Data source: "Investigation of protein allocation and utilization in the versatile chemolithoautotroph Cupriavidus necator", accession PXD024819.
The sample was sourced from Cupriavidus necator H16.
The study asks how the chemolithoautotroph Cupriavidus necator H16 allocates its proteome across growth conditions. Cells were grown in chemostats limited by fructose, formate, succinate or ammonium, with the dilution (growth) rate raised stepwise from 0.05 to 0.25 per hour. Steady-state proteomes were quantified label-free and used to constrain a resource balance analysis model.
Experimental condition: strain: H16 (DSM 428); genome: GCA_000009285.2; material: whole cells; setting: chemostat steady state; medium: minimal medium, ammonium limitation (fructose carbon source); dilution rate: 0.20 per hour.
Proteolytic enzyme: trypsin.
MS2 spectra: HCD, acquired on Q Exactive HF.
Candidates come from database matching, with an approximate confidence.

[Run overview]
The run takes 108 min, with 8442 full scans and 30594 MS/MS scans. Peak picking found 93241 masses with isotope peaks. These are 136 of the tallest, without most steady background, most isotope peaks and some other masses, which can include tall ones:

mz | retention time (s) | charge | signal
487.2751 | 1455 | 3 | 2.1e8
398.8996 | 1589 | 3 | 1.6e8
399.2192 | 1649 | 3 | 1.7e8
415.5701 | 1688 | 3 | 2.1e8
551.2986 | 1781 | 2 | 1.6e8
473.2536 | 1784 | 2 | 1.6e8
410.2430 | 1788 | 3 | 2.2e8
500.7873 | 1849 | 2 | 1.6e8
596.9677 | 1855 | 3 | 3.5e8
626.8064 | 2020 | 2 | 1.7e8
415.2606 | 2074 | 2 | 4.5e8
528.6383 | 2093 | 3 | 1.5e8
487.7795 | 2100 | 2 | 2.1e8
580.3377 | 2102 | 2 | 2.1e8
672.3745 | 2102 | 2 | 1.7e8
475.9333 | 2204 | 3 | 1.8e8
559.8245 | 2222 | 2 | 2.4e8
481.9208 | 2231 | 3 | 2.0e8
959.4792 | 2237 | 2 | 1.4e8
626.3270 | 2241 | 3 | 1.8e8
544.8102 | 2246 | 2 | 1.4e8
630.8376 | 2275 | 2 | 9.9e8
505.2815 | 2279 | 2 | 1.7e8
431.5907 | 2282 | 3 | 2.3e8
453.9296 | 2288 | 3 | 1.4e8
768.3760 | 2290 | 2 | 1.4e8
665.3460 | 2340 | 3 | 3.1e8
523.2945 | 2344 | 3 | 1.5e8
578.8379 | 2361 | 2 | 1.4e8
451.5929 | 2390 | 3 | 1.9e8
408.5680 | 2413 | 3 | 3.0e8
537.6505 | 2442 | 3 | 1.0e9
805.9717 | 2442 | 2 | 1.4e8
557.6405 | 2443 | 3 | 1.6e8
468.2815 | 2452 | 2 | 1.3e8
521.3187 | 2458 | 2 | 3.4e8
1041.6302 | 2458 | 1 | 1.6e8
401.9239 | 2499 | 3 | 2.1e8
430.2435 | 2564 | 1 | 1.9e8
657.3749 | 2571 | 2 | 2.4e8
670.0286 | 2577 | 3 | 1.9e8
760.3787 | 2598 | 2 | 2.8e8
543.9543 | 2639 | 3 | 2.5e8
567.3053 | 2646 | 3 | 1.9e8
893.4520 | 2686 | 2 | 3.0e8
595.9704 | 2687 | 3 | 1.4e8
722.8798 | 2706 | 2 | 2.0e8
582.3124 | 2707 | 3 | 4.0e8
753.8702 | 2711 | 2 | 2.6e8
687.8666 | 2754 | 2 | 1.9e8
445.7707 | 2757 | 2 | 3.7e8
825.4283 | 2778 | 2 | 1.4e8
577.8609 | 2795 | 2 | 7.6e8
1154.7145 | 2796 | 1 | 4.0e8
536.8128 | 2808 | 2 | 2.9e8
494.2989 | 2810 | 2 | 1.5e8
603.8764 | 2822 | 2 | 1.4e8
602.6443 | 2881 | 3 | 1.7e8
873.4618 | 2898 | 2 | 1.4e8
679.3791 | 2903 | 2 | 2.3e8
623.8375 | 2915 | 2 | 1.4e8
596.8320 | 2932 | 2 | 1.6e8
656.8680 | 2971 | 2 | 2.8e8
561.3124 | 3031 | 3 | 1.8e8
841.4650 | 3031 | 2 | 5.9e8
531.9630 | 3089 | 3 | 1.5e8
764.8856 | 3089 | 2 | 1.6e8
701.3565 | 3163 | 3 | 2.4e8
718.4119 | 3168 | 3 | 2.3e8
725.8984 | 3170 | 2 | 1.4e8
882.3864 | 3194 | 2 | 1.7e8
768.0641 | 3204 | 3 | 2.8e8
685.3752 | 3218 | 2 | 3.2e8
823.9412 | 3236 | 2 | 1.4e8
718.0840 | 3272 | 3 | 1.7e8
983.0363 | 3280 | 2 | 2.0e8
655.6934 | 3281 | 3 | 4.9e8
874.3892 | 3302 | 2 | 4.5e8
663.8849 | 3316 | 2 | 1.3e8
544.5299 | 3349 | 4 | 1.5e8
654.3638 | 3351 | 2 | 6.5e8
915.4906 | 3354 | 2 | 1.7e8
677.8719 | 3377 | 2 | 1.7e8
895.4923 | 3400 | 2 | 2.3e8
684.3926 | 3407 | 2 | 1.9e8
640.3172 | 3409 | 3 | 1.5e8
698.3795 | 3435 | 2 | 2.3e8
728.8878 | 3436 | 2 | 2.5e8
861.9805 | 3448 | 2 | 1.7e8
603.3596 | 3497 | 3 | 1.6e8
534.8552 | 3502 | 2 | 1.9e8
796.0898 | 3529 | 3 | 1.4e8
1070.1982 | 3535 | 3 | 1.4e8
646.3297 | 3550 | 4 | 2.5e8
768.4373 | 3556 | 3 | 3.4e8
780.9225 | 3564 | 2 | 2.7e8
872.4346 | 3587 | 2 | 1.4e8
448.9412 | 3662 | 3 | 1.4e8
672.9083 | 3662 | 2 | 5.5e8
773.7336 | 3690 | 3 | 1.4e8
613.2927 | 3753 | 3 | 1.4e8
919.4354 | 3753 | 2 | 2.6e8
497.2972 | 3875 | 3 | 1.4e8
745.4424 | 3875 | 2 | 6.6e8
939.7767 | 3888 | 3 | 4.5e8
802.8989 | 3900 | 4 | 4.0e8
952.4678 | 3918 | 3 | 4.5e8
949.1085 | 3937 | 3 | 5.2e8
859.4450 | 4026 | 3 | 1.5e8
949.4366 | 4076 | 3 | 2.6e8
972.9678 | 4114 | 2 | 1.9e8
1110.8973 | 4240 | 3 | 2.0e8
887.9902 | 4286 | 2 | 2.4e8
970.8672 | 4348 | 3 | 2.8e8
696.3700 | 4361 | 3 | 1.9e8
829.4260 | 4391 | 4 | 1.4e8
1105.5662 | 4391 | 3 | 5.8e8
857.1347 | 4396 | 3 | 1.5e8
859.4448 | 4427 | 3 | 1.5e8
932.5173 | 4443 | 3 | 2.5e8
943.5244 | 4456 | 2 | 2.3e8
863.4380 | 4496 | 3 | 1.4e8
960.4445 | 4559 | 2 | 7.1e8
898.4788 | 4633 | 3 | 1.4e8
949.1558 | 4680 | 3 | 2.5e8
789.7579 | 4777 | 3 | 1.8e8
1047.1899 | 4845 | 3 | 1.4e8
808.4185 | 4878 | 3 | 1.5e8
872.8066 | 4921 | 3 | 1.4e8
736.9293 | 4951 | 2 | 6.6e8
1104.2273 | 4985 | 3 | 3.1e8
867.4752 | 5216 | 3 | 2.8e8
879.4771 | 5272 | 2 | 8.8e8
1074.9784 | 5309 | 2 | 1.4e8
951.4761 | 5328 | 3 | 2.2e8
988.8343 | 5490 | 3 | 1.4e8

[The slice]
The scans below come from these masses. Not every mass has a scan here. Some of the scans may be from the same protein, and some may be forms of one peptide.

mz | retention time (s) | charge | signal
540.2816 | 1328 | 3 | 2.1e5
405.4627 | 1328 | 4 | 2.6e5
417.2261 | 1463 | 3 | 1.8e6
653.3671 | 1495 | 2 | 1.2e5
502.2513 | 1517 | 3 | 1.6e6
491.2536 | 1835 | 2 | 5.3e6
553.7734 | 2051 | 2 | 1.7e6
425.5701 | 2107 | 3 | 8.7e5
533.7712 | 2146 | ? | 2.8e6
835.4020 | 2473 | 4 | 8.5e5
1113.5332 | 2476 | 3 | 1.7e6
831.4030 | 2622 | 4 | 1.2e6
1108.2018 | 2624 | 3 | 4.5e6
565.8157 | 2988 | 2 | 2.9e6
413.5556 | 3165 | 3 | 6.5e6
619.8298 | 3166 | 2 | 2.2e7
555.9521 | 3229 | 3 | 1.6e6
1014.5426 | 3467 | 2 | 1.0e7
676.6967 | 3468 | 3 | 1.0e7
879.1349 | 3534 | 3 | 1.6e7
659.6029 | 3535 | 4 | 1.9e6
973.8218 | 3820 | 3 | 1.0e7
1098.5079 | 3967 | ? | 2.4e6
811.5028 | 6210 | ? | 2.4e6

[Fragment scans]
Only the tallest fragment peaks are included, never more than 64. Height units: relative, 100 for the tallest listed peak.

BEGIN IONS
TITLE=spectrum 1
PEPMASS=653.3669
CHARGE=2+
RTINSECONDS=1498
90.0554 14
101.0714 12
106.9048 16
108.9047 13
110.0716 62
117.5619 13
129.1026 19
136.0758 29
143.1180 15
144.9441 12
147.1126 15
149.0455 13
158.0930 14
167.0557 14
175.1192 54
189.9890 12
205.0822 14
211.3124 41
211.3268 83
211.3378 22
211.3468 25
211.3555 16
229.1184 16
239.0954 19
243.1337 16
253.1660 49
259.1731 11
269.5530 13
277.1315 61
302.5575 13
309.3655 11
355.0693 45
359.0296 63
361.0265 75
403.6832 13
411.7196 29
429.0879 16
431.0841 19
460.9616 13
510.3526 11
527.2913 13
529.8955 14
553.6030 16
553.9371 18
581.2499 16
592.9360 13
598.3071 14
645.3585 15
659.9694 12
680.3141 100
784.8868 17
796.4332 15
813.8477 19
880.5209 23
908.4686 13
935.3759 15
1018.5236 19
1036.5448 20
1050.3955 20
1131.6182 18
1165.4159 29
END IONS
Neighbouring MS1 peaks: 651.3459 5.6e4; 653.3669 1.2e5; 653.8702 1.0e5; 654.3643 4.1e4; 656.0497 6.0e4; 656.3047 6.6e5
Candidate sequences:
  IRQEATVYGIR - likely
Source protein: Stress-induced protein (H16_A0952, Q0KD24), if the peptide is right
Fragment matches: 101.0714 -> immonium Q; 136.0758 -> immonium Y; 158.0930 -> y1-NH3; 175.1192 -> y1; 253.1660 -> b2-NH3; 527.2913 -> b4; 908.4686 -> y8; 1018.5236 -> b9; 1036.5448 -> y9; 1131.6182 -> b10

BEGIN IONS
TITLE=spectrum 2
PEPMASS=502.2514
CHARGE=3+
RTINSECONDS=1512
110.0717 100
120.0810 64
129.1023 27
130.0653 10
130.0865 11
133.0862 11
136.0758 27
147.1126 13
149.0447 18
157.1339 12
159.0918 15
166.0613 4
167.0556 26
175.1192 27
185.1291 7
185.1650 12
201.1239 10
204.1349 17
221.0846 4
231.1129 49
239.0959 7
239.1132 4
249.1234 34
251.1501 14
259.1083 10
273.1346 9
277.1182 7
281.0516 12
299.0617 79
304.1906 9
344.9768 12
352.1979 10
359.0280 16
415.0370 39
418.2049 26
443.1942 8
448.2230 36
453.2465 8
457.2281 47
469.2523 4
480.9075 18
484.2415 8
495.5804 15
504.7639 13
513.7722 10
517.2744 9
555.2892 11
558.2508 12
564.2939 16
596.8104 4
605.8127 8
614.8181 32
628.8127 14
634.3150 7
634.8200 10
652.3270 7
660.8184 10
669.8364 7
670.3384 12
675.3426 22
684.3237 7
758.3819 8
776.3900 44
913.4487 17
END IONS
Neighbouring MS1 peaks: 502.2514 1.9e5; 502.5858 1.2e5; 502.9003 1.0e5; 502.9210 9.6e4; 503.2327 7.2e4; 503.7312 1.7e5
Candidate sequences:
  EFTTIHTGTVQDR - near certain
Source protein: Acyl-[acyl-carrier-protein]--UDP-N-acetylglucosamine O-acyltransferase (lpxA, Q0KA28)
Fragment matches: 110.0717 -> immonium H; 120.0810 -> immonium F; 175.1192 -> y1; 201.1239 -> TV internal; 239.1132 -> HT internal; 249.1234 -> a2; 251.1501 -> IH internal; 259.1083 -> b2-H2O; 277.1182 -> b2; 352.1979 -> TIH internal; 418.2049 -> y3; 448.2230 -> y8-H2O(2+); 453.2465 -> TTIH internal; 457.2281 -> y8(2+); 504.7639 -> y9-H2O(2+); 513.7722 -> y9(2+); 517.2744 -> y4; 555.2892 -> y10-H2O(2+); 564.2939 -> y10(2+); 605.8127 -> y11-H2O(2+); 614.8181 -> y11(2+); 675.3426 -> y6; 758.3819 -> y7-H2O; 776.3900 -> y7; 913.4487 -> y8

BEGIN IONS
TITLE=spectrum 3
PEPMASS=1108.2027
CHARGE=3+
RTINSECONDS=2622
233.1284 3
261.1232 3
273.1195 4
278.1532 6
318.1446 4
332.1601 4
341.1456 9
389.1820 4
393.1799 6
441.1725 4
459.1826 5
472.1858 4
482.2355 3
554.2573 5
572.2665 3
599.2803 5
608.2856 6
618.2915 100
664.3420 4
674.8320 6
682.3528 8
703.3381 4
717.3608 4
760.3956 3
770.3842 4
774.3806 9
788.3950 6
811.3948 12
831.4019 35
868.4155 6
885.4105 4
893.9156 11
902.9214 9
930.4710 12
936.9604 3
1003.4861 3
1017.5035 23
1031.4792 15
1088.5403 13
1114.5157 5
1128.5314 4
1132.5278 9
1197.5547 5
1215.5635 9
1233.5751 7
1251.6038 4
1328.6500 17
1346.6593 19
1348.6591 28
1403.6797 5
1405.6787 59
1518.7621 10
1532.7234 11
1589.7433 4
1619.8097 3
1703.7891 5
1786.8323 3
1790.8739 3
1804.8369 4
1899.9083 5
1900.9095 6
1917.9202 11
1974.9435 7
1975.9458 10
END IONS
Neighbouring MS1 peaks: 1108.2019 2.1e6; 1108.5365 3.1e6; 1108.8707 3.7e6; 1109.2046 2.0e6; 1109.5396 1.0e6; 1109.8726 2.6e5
Candidate sequences:
  VGSHTTVEGYTTIGEGNTIGPYASVGGVPQDMK - near certain
Source protein: Acyl-[acyl-carrier-protein]--UDP-N-acetylglucosamine O-acyltransferase (lpxA, Q0KA28)
Fragment matches: 261.1232 -> y4(2+); 273.1195 -> GNT internal; 278.1532 -> y2; 318.1446 -> GPY internal; 332.1601 -> PYA internal; 341.1456 -> PQD internal; 389.1820 -> GPYA internal; 393.1799 -> y3; 472.1858 -> PQDM internal; 482.2355 -> b5; 608.2856 -> b12-H2O(2+); 618.2915 -> y5; 664.3420 -> b7-H2O; 674.8320 -> y13(2+); 682.3528 -> b7; 703.3381 -> y14(2+); 717.3608 -> y6; 774.3806 -> y7; 811.3948 -> b8; 831.4019 -> y8; 868.4155 -> b9; 893.9156 -> b18-H2O(2+); 902.9214 -> b18(2+); 930.4710 -> y9; 1003.4861 -> a10; 1017.5035 -> y10; 1031.4792 -> b10; 1088.5403 -> y11; 1114.5157 -> b11-H2O; 1132.5278 -> b11; 1215.5635 -> b12-H2O; 1233.5751 -> b12; 1251.6038 -> y12; 1328.6500 -> b13-H2O; 1346.6593 -> b13; 1348.6591 -> y13; 1403.6797 -> b14; 1405.6787 -> y14; 1518.7621 -> y15; 1532.7234 -> b15; 1589.7433 -> b16; 1619.8097 -> y16; 1703.7891 -> b17; 1786.8323 -> b18-H2O; 1790.8739 -> y18; 1804.8369 -> b18; 1899.9083 -> b19-H2O; 1900.9095 -> b19-H2O M+1; 1917.9202 -> b19; 1974.9435 -> b20; 1975.9458 -> b20 M+1

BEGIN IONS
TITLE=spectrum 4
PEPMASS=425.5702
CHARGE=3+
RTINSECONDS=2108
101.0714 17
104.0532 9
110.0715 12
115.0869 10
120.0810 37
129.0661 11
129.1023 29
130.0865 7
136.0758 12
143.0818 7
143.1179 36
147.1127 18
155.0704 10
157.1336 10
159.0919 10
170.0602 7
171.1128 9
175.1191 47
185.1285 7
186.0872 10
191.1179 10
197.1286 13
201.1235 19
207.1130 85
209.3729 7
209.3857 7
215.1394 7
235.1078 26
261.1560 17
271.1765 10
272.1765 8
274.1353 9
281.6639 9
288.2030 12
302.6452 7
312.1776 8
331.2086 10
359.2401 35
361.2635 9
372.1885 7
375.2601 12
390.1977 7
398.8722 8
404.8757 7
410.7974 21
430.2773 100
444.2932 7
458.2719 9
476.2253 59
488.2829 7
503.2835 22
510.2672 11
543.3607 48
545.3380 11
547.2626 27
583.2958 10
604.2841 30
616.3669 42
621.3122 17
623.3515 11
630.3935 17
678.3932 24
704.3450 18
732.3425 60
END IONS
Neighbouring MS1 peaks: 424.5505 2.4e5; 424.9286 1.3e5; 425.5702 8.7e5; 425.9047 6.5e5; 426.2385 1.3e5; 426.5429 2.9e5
Candidate sequences:
  RGFDAGQIAALR - near certain
Source protein: Acyl-[acyl-carrier-protein]--UDP-N-acetylglucosamine O-acyltransferase (lpxA, Q0KA28)
Fragment matches: 101.0714 -> immonium Q; 120.0810 -> immonium F; 175.1191 -> y1; 271.1765 -> y2-NH3; 274.1353 -> b5(2+); 288.2030 -> y2; 302.6452 -> b6(2+); 359.2401 -> y3; 430.2773 -> y4; 476.2253 -> b4; 543.3607 -> y5; 547.2626 -> b5; 604.2841 -> b6; 704.3450 -> a7; 732.3425 -> b7

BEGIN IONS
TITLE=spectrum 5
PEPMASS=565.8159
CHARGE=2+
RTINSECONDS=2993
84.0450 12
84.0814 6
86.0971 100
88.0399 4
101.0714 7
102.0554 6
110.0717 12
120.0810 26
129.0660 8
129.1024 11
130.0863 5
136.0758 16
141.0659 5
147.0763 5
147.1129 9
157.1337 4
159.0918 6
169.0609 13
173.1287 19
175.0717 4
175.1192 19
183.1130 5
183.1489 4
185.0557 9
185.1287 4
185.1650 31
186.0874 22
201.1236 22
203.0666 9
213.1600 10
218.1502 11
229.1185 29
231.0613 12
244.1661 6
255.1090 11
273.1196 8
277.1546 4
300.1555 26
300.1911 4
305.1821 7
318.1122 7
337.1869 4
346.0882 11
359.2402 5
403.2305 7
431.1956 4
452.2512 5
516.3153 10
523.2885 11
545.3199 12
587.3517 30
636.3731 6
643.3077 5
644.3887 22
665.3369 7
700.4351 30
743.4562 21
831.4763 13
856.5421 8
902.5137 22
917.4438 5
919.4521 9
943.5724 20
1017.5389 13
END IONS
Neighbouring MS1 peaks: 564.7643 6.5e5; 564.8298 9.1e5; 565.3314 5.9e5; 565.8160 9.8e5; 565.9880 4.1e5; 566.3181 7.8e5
Candidate sequences:
  IDAMLAIVER - near certain
Source protein: Stress-induced protein (H16_A0952, Q0KD24)
Fragment matches: 84.0450 -> immonium E-H2O; 86.0971 -> immonium L/I; 88.0399 -> immonium D; 102.0554 -> immonium E; 175.1192 -> y1; 201.1236 -> a2; 229.1185 -> b2; 300.1555 -> b3; 318.1122 -> DAM internal; 403.2305 -> y3; 431.1956 -> b4; 516.3153 -> y4; 587.3517 -> y5; 700.4351 -> y6; 831.4763 -> y7; 902.5137 -> y8; 1017.5389 -> y9
Probably co-isolated: GQSLVVWAIR [z=2] - 186.0874 -> b2; 273.1196 -> b3; 359.2402 -> y3; 545.3199 -> y4; 644.3887 -> y5; 743.4562 -> y6; 856.5421 -> y7; 943.5724 -> y8

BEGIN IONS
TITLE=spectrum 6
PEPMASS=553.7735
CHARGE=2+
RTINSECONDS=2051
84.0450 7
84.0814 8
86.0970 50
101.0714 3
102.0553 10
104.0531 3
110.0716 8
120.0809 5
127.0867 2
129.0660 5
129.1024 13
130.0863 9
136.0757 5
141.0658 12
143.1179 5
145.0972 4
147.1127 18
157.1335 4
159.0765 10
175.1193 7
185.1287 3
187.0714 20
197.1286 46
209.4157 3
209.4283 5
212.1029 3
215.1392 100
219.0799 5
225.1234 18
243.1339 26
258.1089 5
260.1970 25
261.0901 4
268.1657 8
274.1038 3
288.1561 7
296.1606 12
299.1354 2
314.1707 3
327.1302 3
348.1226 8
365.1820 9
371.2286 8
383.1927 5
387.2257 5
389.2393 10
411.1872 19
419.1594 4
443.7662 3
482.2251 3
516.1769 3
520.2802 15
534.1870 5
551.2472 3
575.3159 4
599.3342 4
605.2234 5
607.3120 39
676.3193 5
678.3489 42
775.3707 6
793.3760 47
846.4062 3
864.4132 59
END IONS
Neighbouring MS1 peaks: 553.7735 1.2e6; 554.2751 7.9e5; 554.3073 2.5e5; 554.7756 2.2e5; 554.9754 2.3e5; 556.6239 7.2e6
Candidate sequences:
  ELADASMELK - near certain
Source protein: Stress-induced protein (H16_A0952, Q0KD24)
Fragment matches: 84.0450 -> immonium E-H2O; 84.0814 -> immonium K-NH3; 86.0970 -> immonium L/I; 102.0553 -> a1; 104.0531 -> immonium M; 129.1024 -> y1-H2O; 130.0863 -> y1-NH3; 141.0658 -> AS-H2O internal; 147.1127 -> y1; 157.1335 -> LA-CO internal; 159.0765 -> AS internal; 185.1287 -> LA internal; 187.0714 -> AD internal; 215.1392 -> a2; 219.0799 -> SM internal; 225.1234 -> b2-H2O; 243.1339 -> b2; 258.1089 -> ADA internal; 260.1970 -> y2; 261.0901 -> ME internal; 274.1038 -> DAS internal; 296.1606 -> b3-H2O; 314.1707 -> b3; 348.1226 -> SME internal; 371.2286 -> y3-H2O; 389.2393 -> y3; 411.1872 -> b4-H2O; 419.1594 -> ASME internal; 482.2251 -> b5-H2O; 520.2802 -> y4; 607.3120 -> y5; 678.3489 -> y6; 775.3707 -> y7-H2O; 793.3760 -> y7; 846.4062 -> y8-H2O; 864.4132 -> y8

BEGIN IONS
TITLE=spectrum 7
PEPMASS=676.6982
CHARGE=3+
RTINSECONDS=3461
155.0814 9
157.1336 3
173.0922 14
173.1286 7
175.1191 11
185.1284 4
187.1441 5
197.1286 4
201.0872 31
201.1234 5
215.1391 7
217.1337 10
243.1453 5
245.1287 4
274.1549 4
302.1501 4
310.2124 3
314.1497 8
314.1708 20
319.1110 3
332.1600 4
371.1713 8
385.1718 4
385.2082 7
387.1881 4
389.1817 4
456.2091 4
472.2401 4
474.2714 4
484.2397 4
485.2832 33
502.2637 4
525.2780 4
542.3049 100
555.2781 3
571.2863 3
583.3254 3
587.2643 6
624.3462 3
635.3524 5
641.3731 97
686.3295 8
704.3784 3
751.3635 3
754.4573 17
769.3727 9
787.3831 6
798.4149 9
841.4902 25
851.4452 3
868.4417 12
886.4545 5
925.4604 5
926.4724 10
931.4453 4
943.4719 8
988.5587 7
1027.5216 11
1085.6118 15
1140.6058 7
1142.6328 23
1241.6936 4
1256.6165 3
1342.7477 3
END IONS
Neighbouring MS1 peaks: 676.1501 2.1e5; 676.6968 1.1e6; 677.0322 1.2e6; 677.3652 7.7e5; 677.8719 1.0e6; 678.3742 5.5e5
Candidate sequences:
  AELASDVTVGPFSIVGPNVR - near certain
Source protein: Acyl-[acyl-carrier-protein]--UDP-N-acetylglucosamine O-acyltransferase (lpxA, Q0KA28)
Fragment matches: 155.0814 -> GP internal; 157.1336 -> LA-CO internal; 173.0922 -> a2; 173.1286 -> VT-CO internal; 175.1191 -> y1; 185.1284 -> LA internal; 201.0872 -> b2; 201.1234 -> VT internal; 217.1337 -> PF-CO internal; 243.1453 -> y4(2+); 245.1287 -> PF internal; 302.1501 -> GPF internal; 314.1497 -> PFS-H2O internal; 314.1708 -> b3; 332.1600 -> PFS internal; 385.2082 -> b4; 387.1881 -> LASD internal; 389.1817 -> GPFS internal; 472.2401 -> b5; 485.2832 -> y4; 525.2780 -> y5-NH3; 542.3049 -> y5; 587.2643 -> b6; 624.3462 -> y6-NH3; 641.3731 -> y6; 686.3295 -> b7; 754.4573 -> y7; 769.3727 -> b8-H2O; 787.3831 -> b8; 841.4902 -> y8; 868.4417 -> b9-H2O; 886.4545 -> b9; 925.4604 -> b10-H2O; 943.4719 -> b10; 988.5587 -> y9; 1085.6118 -> y10; 1142.6328 -> y11; 1241.6936 -> y12; 1256.6165 -> b13-H2O; 1342.7477 -> y13

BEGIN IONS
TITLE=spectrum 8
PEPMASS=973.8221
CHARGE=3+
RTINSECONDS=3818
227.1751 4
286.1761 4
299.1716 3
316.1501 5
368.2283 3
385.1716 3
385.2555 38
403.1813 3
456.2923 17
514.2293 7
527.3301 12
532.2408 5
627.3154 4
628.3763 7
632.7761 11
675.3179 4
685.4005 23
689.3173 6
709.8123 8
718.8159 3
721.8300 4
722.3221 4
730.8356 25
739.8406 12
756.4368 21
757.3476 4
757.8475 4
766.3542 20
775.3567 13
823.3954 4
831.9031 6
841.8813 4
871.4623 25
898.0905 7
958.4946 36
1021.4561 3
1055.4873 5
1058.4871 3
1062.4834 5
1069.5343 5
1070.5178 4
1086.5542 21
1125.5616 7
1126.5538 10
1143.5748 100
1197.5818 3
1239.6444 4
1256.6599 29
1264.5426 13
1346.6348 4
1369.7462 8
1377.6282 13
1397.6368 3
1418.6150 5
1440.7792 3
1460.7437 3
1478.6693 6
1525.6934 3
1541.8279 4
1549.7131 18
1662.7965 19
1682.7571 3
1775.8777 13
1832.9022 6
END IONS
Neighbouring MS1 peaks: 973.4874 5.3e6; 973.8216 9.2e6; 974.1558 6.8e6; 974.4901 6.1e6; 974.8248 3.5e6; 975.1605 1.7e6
Candidate sequences:
  SDLSFDEARNEITALLGQSDAGTAAPLR at M+1 - near certain
Source protein: Acyl-[acyl-carrier-protein]--UDP-N-acetylglucosamine O-acyltransferase (lpxA, Q0KA28)
Fragment matches: 227.1751 -> LL internal; 286.1761 -> ITA internal; 299.1716 -> LGQ internal; 316.1501 -> b3; 368.2283 -> y3-NH3; 385.1716 -> b4-H2O; 385.2555 -> y3; 403.1813 -> b4; 456.2923 -> y4; 527.3301 -> y5; 532.2408 -> b5-H2O; 628.3763 -> y6; 632.7761 -> b11(2+); 685.4005 -> y7; 689.3173 -> b12(2+); 730.8356 -> b13-H2O(2+); 739.8406 -> b13(2+); 756.4368 -> y8; 766.3542 -> b14-H2O(2+); 775.3567 -> b14(2+); 823.3954 -> b15-NH3(2+); 831.9031 -> b15(2+); 871.4623 -> y9; 958.4946 -> y10; 1021.4561 -> b9; 1069.5343 -> y11-NH3; 1086.5542 -> y11; 1125.5616 -> y12-H2O; 1126.5538 -> y12-NH3; 1143.5748 -> y12; 1256.6599 -> y13; 1264.5426 -> b11; 1369.7462 -> y14; 1377.6282 -> b12; 1440.7792 -> y15; 1478.6693 -> b13; 1541.8279 -> y16; 1549.7131 -> b14; 1662.7965 -> b15; 1775.8777 -> b16; 1832.9022 -> b17

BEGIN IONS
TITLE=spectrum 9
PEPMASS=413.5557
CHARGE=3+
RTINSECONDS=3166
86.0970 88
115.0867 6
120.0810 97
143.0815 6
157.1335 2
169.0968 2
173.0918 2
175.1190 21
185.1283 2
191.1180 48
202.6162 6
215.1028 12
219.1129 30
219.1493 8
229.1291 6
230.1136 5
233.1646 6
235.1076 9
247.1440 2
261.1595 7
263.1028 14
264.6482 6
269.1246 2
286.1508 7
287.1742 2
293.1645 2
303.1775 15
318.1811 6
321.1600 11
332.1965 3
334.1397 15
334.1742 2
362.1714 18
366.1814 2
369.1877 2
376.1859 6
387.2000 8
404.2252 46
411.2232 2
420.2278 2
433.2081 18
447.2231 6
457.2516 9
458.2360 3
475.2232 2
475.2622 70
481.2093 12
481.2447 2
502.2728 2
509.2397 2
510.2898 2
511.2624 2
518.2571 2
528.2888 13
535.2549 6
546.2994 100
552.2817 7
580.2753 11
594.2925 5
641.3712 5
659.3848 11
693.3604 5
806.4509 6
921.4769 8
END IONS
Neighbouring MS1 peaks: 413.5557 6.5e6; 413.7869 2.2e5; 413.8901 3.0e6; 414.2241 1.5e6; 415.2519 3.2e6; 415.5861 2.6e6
Candidate sequences:
  AFVDFLAATQR - near certain
Source protein: Acyl-[acyl-carrier-protein]--UDP-N-acetylglucosamine O-acyltransferase (lpxA, Q0KA28)
Fragment matches: 86.0970 -> immonium L/I; 115.0867 -> AA-CO internal; 120.0810 -> immonium F; 143.0815 -> AA internal; 157.1335 -> LA-CO internal; 173.0918 -> AT internal; 175.1190 -> y1; 185.1283 -> LA internal; 191.1180 -> a2; 202.6162 -> y3(2+); 215.1028 -> VD internal; 219.1129 -> b2; 219.1493 -> FV-CO internal; 229.1291 -> y4-H2O(2+); 230.1136 -> TQ internal; 233.1646 -> FL-CO internal; 235.1076 -> DF-CO internal; 247.1440 -> FV internal; 261.1595 -> FL internal; 263.1028 -> DF internal; 264.6482 -> y5-H2O(2+); 286.1508 -> y2-NH3; 303.1775 -> y2; 318.1811 -> b3; 332.1965 -> FLA internal; 362.1714 -> FVD internal; 376.1859 -> DFL internal; 387.2000 -> y3-NH3; 404.2252 -> y3; 433.2081 -> b4; 447.2231 -> DFLA internal; 457.2516 -> y4-H2O; 458.2360 -> y4-NH3; 475.2622 -> y4; 509.2397 -> FVDF internal; 528.2888 -> y5-H2O; 546.2994 -> y5; 552.2817 -> a5; 580.2753 -> b5; 641.3712 -> y6-H2O; 659.3848 -> y6; 693.3604 -> b6; 806.4509 -> y7; 921.4769 -> y8

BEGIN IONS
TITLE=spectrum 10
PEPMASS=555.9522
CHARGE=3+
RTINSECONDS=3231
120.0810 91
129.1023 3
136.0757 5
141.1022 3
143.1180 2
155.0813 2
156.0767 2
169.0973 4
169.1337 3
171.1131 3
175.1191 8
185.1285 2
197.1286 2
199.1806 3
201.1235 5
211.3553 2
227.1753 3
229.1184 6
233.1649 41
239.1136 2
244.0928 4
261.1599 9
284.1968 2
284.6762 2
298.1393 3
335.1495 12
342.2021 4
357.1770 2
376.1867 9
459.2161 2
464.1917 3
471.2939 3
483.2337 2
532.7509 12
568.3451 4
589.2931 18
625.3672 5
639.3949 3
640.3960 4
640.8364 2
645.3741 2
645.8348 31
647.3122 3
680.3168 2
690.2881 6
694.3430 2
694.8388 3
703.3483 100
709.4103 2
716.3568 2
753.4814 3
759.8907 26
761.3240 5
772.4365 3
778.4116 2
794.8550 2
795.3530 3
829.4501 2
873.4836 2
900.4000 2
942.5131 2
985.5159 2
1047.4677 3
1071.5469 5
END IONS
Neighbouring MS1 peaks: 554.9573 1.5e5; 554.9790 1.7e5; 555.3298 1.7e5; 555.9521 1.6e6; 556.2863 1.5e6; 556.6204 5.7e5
Candidate sequences:
  FLDLLFRAPEEC[Carbamidomethyl]R - near certain
Source protein: Stress-induced protein (H16_A0952, Q0KD24)
Fragment matches: 120.0810 -> immonium F; 141.1022 -> AP-CO internal; 169.0973 -> AP internal; 175.1191 -> y1; 199.1806 -> LL-CO internal; 201.1235 -> LD-CO internal; 227.1753 -> LL internal; 229.1184 -> LD internal; 233.1649 -> a2; 261.1599 -> b2; 298.1393 -> APE internal; 335.1495 -> y2; 342.2021 -> LDL internal; 376.1867 -> b3; 459.2161 -> y7(2+); 464.1917 -> y3; 532.7509 -> y8(2+); 589.2931 -> y9(2+); 645.8348 -> y10(2+); 690.2881 -> y5; 694.3430 -> y11-H2O(2+); 694.8388 -> y11-NH3(2+); 703.3483 -> y11(2+); 759.8907 -> y12(2+); 761.3240 -> y6; 900.4000 -> y7-NH3; 1047.4677 -> y8-NH3

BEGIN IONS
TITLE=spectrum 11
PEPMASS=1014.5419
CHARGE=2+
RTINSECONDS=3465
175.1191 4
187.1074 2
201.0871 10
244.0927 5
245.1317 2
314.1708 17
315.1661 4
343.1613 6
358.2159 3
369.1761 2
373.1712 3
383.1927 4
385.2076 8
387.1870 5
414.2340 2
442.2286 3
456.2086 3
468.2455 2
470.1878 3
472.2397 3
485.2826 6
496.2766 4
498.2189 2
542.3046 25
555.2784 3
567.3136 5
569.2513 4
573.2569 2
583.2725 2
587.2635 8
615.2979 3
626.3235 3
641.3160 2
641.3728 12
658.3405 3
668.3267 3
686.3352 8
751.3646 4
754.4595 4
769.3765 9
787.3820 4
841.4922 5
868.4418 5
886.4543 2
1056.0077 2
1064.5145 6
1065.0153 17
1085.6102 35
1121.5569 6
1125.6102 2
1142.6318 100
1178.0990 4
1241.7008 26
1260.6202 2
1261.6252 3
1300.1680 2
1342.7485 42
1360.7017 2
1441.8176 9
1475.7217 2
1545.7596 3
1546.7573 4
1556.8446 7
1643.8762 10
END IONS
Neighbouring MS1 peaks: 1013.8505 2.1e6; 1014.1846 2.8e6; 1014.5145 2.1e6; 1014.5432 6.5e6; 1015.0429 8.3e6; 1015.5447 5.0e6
Same neutral mass as scan 7, at another charge and at about the same time. Recurring here: scan 7's y5, y6, y7, y8, y10, y11, y12 and y13.
Candidate sequences:
  AELASDVTVGPFSIVGPNVR - near certain
Source protein: Acyl-[acyl-carrier-protein]--UDP-N-acetylglucosamine O-acyltransferase (lpxA, Q0KA28)
Fragment matches: 175.1191 -> y1; 201.0871 -> b2; 314.1708 -> b3; 373.1712 -> ASDV internal; 385.2076 -> b4; 387.1870 -> LASD internal; 472.2397 -> b5; 485.2826 -> y4; 542.3046 -> y5; 569.2513 -> b6-H2O; 587.2635 -> b6; 641.3728 -> y6; 658.3405 -> a7; 668.3267 -> b7-H2O; 686.3352 -> b7; 754.4595 -> y7; 769.3765 -> b8-H2O; 787.3820 -> b8; 841.4922 -> y8; 868.4418 -> b9-H2O; 886.4543 -> b9; 1085.6102 -> y10; 1125.6102 -> y11-NH3; 1142.6318 -> y11; 1241.7008 -> y12; 1342.7485 -> y13; 1441.8176 -> y14; 1556.8446 -> y15; 1643.8762 -> y16

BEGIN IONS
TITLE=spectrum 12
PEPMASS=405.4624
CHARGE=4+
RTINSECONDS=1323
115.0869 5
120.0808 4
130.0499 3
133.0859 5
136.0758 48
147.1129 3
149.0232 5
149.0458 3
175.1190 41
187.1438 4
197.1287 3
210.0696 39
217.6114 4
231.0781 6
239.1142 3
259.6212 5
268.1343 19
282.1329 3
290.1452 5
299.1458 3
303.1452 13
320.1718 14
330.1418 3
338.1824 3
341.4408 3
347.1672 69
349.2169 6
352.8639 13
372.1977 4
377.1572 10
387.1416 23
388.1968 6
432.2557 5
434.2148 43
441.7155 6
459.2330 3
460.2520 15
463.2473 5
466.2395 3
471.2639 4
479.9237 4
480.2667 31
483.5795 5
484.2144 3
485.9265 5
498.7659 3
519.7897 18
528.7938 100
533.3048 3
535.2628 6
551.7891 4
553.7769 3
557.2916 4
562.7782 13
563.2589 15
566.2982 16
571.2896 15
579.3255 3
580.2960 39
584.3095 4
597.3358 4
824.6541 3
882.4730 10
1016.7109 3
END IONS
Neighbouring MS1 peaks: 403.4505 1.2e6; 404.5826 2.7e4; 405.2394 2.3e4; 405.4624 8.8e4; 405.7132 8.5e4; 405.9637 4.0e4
Candidate sequences:
  YRNEPTRLEIGDR - near certain
Source protein: Acyl-[acyl-carrier-protein]--UDP-N-acetylglucosamine O-acyltransferase (lpxA, Q0KA28)
Fragment matches: 136.0758 -> immonium Y; 175.1190 -> y1; 217.6114 -> b3(2+); 282.1329 -> b4(2+); 290.1452 -> y2; 303.1452 -> b2-NH3; 320.1718 -> b2; 330.1418 -> y3-NH3; 347.1672 -> y3; 352.8639 -> y9(3+); 434.2148 -> b3; 459.2330 -> b7(2+); 460.2520 -> y4; 471.2639 -> y8-H2O(2+); 480.2667 -> y8(2+); 485.9265 -> y12(3+); 519.7897 -> y9-H2O(2+); 528.7938 -> y9(2+); 535.2628 -> a4; 563.2589 -> b4; 571.2896 -> y5-H2O; 580.2960 -> b9(2+); 584.3095 -> y10-H2O(2+); 597.3358 -> PTRLE internal

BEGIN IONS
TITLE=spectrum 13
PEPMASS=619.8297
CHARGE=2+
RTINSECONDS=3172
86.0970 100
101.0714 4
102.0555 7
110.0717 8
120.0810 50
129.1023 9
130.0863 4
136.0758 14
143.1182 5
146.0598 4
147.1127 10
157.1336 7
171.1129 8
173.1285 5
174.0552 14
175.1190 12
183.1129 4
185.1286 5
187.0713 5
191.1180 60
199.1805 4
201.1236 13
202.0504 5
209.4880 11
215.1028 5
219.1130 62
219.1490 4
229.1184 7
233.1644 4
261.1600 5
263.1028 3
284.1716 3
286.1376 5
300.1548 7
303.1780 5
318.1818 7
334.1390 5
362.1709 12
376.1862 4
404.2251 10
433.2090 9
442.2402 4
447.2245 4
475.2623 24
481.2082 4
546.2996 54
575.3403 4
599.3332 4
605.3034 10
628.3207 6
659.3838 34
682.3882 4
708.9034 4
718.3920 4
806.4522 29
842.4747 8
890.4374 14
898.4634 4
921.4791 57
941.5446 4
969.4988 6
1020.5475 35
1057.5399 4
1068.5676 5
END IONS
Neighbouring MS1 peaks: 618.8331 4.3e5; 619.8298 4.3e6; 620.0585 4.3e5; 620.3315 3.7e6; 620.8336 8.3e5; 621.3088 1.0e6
The same neutral mass as scan 9, in a different charge state and at about the same time. Recurring here: that scan's y1, y2, y3, y4, y5, y6, y7 and y8.
Candidate sequences:
  AFVDFLAATQR - near certain
Source protein: Acyl-[acyl-carrier-protein]--UDP-N-acetylglucosamine O-acyltransferase (lpxA, Q0KA28)
Fragment matches: 86.0970 -> immonium L/I; 101.0714 -> immonium Q; 120.0810 -> immonium F; 157.1336 -> LA-CO internal; 175.1190 -> y1; 185.1286 -> LA internal; 191.1180 -> a2; 215.1028 -> VD internal; 219.1130 -> b2; 233.1644 -> FL-CO internal; 261.1600 -> FL internal; 263.1028 -> DF internal; 303.1780 -> y2; 318.1818 -> b3; 362.1709 -> FVD internal; 376.1862 -> DFL internal; 404.2251 -> y3; 433.2090 -> b4; 447.2245 -> DFLA internal; 475.2623 -> y4; 546.2996 -> y5; 659.3838 -> y6; 806.4522 -> y7; 921.4791 -> y8; 1020.5475 -> y9

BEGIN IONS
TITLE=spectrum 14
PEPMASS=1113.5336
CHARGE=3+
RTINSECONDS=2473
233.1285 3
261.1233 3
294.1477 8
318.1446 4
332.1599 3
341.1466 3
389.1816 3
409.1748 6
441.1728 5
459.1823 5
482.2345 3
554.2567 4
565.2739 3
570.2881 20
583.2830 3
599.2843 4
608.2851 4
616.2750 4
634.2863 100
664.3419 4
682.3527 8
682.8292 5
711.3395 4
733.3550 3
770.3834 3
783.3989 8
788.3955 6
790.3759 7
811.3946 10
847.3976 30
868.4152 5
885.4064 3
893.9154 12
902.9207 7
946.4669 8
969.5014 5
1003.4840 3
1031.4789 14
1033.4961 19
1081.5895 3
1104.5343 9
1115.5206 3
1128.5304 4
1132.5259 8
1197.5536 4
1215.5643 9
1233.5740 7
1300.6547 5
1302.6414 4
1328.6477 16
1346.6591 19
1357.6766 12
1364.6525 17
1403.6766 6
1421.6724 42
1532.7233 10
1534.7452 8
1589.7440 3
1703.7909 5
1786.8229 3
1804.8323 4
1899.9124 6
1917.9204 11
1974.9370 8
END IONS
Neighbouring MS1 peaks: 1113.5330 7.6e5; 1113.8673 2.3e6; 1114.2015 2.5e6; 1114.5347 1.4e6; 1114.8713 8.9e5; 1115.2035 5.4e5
Against scan 3, this peptide measures about 15.99 Da heavier. Shared peaks include that scan's b14, b15, b16, b17, b18, b18(2+), b19 and b20. Shifted by that mass: scan 3's y2 to 294.1477, y3 to 409.1748, y5 to 634.2863, y6 to 733.3550, y7 to 790.3759.
Candidate sequences:
  VGSHTTVEGYTTIGEGNTIGPYASVGGVPQDM[Oxidation]K - near certain
Source protein: Acyl-[acyl-carrier-protein]--UDP-N-acetylglucosamine O-acyltransferase (lpxA, Q0KA28)
Fragment matches: 233.1285 -> PY-CO internal; 261.1233 -> PY internal; 294.1477 -> y2; 318.1446 -> GPY internal; 332.1599 -> PYA internal; 341.1466 -> PQD internal; 389.1816 -> GPYA internal; 409.1748 -> y3; 482.2345 -> b5; 565.2739 -> b6-H2O; 570.2881 -> y5-CH4SO; 583.2830 -> b6; 608.2851 -> b12-H2O(2+); 616.2750 -> y5-H2O; 634.2863 -> y5; 664.3419 -> b7-H2O; 682.3527 -> b7; 682.8292 -> y13(2+); 711.3395 -> y14(2+); 733.3550 -> y6; 783.3989 -> a8; 790.3759 -> y7; 811.3946 -> b8; 847.3976 -> y8; 868.4152 -> b9; 893.9154 -> b18-H2O(2+); 902.9207 -> b18(2+); 946.4669 -> y9; 969.5014 -> y10-CH4SO; 1003.4840 -> a10; 1031.4789 -> b10; 1033.4961 -> y10; 1104.5343 -> y11; 1132.5259 -> b11; 1215.5643 -> b12-H2O; 1233.5740 -> b12; 1300.6547 -> y13-CH4SO; 1328.6477 -> b13-H2O; 1346.6591 -> b13; 1357.6766 -> y14-CH4SO; 1364.6525 -> y13; 1403.6766 -> b14; 1421.6724 -> y14; 1532.7233 -> b15; 1534.7452 -> y15; 1589.7440 -> b16; 1703.7909 -> b17; 1786.8229 -> b18-H2O; 1804.8323 -> b18; 1899.9124 -> b19-H2O; 1917.9204 -> b19; 1974.9370 -> b20

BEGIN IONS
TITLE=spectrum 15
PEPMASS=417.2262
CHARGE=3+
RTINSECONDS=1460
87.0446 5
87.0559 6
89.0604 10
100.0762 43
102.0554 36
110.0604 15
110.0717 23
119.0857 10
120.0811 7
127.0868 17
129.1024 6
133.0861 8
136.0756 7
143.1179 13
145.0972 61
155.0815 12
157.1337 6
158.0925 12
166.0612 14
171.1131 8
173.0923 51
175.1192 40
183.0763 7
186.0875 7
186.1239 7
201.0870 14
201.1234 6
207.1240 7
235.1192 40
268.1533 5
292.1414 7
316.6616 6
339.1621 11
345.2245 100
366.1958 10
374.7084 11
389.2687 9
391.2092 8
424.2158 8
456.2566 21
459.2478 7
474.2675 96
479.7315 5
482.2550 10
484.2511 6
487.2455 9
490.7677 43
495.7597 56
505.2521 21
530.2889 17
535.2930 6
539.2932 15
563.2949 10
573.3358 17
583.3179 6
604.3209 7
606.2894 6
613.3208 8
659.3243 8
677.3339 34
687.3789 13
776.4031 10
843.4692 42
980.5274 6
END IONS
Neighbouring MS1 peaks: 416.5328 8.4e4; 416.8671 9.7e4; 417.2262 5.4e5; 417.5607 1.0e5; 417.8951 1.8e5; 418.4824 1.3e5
Candidate sequences:
  ATPHGVNVEGLR - near certain
Source protein: Acyl-[acyl-carrier-protein]--UDP-N-acetylglucosamine O-acyltransferase (lpxA, Q0KA28)
Fragment matches: 87.0559 -> immonium N; 102.0554 -> immonium E; 110.0717 -> immonium H; 143.1179 -> GL-CO internal; 145.0972 -> a2; 155.0815 -> b2-H2O; 158.0925 -> y1-NH3; 171.1131 -> GL internal; 173.0923 -> b2; 175.1192 -> y1; 207.1240 -> PH-CO internal; 235.1192 -> PH internal; 292.1414 -> PHG internal; 345.2245 -> y3; 391.2092 -> PHGV internal; 456.2566 -> y4-H2O; 474.2675 -> y4; 482.2550 -> y9-NH3(2+); 490.7677 -> y9(2+); 505.2521 -> PHGVN internal; 530.2889 -> y10-H2O(2+); 539.2932 -> y10(2+); 563.2949 -> b6; 573.3358 -> y5; 604.3209 -> PHGVNV internal; 659.3243 -> b7-H2O; 677.3339 -> b7; 687.3789 -> y6; 776.4031 -> b8; 843.4692 -> y8; 980.5274 -> y9

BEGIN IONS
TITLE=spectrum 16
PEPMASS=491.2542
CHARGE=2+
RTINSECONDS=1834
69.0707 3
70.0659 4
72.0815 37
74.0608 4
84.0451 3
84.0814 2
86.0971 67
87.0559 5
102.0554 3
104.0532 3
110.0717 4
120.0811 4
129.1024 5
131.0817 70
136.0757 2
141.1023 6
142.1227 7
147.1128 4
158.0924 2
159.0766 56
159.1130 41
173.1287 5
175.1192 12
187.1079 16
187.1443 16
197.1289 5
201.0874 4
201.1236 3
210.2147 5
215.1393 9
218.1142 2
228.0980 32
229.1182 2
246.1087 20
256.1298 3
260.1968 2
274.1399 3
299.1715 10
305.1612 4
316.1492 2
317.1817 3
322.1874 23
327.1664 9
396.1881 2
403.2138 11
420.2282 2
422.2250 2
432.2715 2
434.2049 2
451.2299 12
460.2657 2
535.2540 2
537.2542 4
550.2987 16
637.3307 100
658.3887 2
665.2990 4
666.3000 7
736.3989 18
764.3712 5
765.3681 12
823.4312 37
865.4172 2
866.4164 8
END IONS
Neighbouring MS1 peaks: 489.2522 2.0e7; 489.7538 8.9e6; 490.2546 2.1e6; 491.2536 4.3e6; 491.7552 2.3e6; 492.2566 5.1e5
Candidate sequences:
  SASVSVEFR - near certain
Source protein: Stress-induced protein (H16_A0952, Q0KD24)
Fragment matches: 72.0815 -> immonium V; 84.0451 -> immonium E-H2O; 102.0554 -> immonium E; 120.0811 -> immonium F; 131.0817 -> a2; 158.0924 -> y1-NH3; 159.0766 -> b2; 159.1130 -> SV-CO internal; 175.1192 -> y1; 187.1079 -> SV internal; 201.1236 -> VE-CO internal; 218.1142 -> a3; 228.0980 -> b3-H2O; 229.1182 -> VE internal; 246.1087 -> b3; 256.1298 -> SVS-H2O internal; 274.1399 -> SVS internal; 305.1612 -> y2-NH3; 316.1492 -> SVE internal; 322.1874 -> y2; 327.1664 -> b4-H2O; 403.2138 -> y7-H2O(2+); 434.2049 -> y3-NH3; 451.2299 -> y3; 550.2987 -> y4; 637.3307 -> y5; 736.3989 -> y6; 823.4312 -> y7

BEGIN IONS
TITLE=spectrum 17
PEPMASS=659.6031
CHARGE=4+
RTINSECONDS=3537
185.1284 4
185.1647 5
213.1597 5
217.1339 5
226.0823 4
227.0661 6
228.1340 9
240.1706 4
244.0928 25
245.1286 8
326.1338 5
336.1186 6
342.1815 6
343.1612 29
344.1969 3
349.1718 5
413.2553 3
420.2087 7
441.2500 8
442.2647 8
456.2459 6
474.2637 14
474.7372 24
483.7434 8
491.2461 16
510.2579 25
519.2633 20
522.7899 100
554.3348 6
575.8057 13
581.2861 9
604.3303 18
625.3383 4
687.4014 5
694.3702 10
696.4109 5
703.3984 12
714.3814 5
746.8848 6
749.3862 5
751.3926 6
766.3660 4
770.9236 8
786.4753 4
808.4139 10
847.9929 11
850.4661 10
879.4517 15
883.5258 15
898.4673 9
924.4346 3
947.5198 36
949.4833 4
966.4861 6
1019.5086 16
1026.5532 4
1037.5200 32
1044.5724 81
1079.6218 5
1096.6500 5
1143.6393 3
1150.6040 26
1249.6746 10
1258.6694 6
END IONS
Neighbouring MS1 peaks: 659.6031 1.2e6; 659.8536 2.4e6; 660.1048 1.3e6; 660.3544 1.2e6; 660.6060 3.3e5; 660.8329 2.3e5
Candidate sequences:
  IGAHAMLGGASALVQDVPPFVIAASDK - near certain
Source protein: Acyl-[acyl-carrier-protein]--UDP-N-acetylglucosamine O-acyltransferase (lpxA, Q0KA28)
Fragment matches: 185.1284 -> AL internal; 185.1647 -> LV-CO internal; 213.1597 -> LV internal; 217.1339 -> PF-CO internal; 228.1340 -> VQ internal; 244.0928 -> QD internal; 245.1286 -> PF internal; 342.1815 -> PPF internal; 343.1612 -> VQD internal; 344.1969 -> PFV internal; 349.1718 -> y3; 420.2087 -> y4; 441.2500 -> VPPF internal; 456.2459 -> LVQD internal; 474.2637 -> y9(2+); 474.7372 -> b11-H2O(2+); 483.7434 -> b11(2+); 491.2461 -> y5; 510.2579 -> b12-H2O(2+); 519.2633 -> b12(2+); 522.7899 -> y10(2+); 554.3348 -> PPFVI internal; 575.8057 -> b13(2+); 581.2861 -> b6; 604.3303 -> y6; 625.3383 -> b14(2+); 694.3702 -> b7; 703.3984 -> y7; 746.8848 -> b16(2+); 751.3926 -> b8; 808.4139 -> b9; 850.4661 -> y8; 879.4517 -> b10; 947.5198 -> y9; 966.4861 -> b11; 1019.5086 -> b12-H2O; 1026.5532 -> y10-H2O; 1037.5200 -> b12; 1044.5724 -> y10; 1143.6393 -> y11; 1150.6040 -> b13; 1249.6746 -> b14; 1258.6694 -> y12

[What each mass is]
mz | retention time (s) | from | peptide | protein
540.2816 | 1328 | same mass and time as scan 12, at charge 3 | YRNEPTRLEIGDR | lpxA
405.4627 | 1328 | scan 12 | YRNEPTRLEIGDR | lpxA
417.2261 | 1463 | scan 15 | ATPHGVNVEGLR | lpxA
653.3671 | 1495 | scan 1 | IRQEATVYGIR (uncertain) | Stress-induced protein (Q0KD24), if the peptide is right
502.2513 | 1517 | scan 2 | EFTTIHTGTVQDR | lpxA
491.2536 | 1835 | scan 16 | SASVSVEFR | Stress-induced protein (Q0KD24)
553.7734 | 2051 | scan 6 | ELADASMELK | Stress-induced protein (Q0KD24)
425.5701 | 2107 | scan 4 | RGFDAGQIAALR | lpxA
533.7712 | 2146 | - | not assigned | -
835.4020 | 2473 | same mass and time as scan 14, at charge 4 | VGSHTTVEGYTTIGEGNTIGPYASVGGVPQDM[Oxidation]K | lpxA
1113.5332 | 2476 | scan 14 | VGSHTTVEGYTTIGEGNTIGPYASVGGVPQDM[Oxidation]K | lpxA
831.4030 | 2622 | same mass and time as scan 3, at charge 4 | VGSHTTVEGYTTIGEGNTIGPYASVGGVPQDMK | lpxA
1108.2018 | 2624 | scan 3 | VGSHTTVEGYTTIGEGNTIGPYASVGGVPQDMK | lpxA
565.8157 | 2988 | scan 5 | IDAMLAIVER | Stress-induced protein (Q0KD24)
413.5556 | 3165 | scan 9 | AFVDFLAATQR | lpxA
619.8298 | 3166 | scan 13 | AFVDFLAATQR | lpxA
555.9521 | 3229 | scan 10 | FLDLLFRAPEEC[Carbamidomethyl]R | Stress-induced protein (Q0KD24)
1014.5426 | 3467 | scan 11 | AELASDVTVGPFSIVGPNVR | lpxA
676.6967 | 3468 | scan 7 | AELASDVTVGPFSIVGPNVR | lpxA
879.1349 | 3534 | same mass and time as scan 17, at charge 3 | IGAHAMLGGASALVQDVPPFVIAASDK | lpxA
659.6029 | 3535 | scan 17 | IGAHAMLGGASALVQDVPPFVIAASDK | lpxA
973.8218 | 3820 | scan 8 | SDLSFDEARNEITALLGQSDAGTAAPLR at M+1 | lpxA
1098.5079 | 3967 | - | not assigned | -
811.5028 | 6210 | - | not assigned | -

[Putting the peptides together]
- Scans 2, 3, 4, 7, 8, 9, 11, 12, 13, 14, 15 and 17: 9 peptides of Acyl-[acyl-carrier-protein]--UDP-N-acetylglucosamine O-acyltransferase (lpxA, Q0KA28). These scans cover residues 14-33, 40-85, 90-102, 161-187, 192-203, 205-216 and 225-263 of its 267 residues.
- Scans 5, 6, 10 and 16: 4 peptides of Stress-induced protein (H16_A0952, Q0KD24). These scans cover residues 28-36, 42-54, 172-181 and 288-297 of its 311 residues. Scan 1 may belong here too.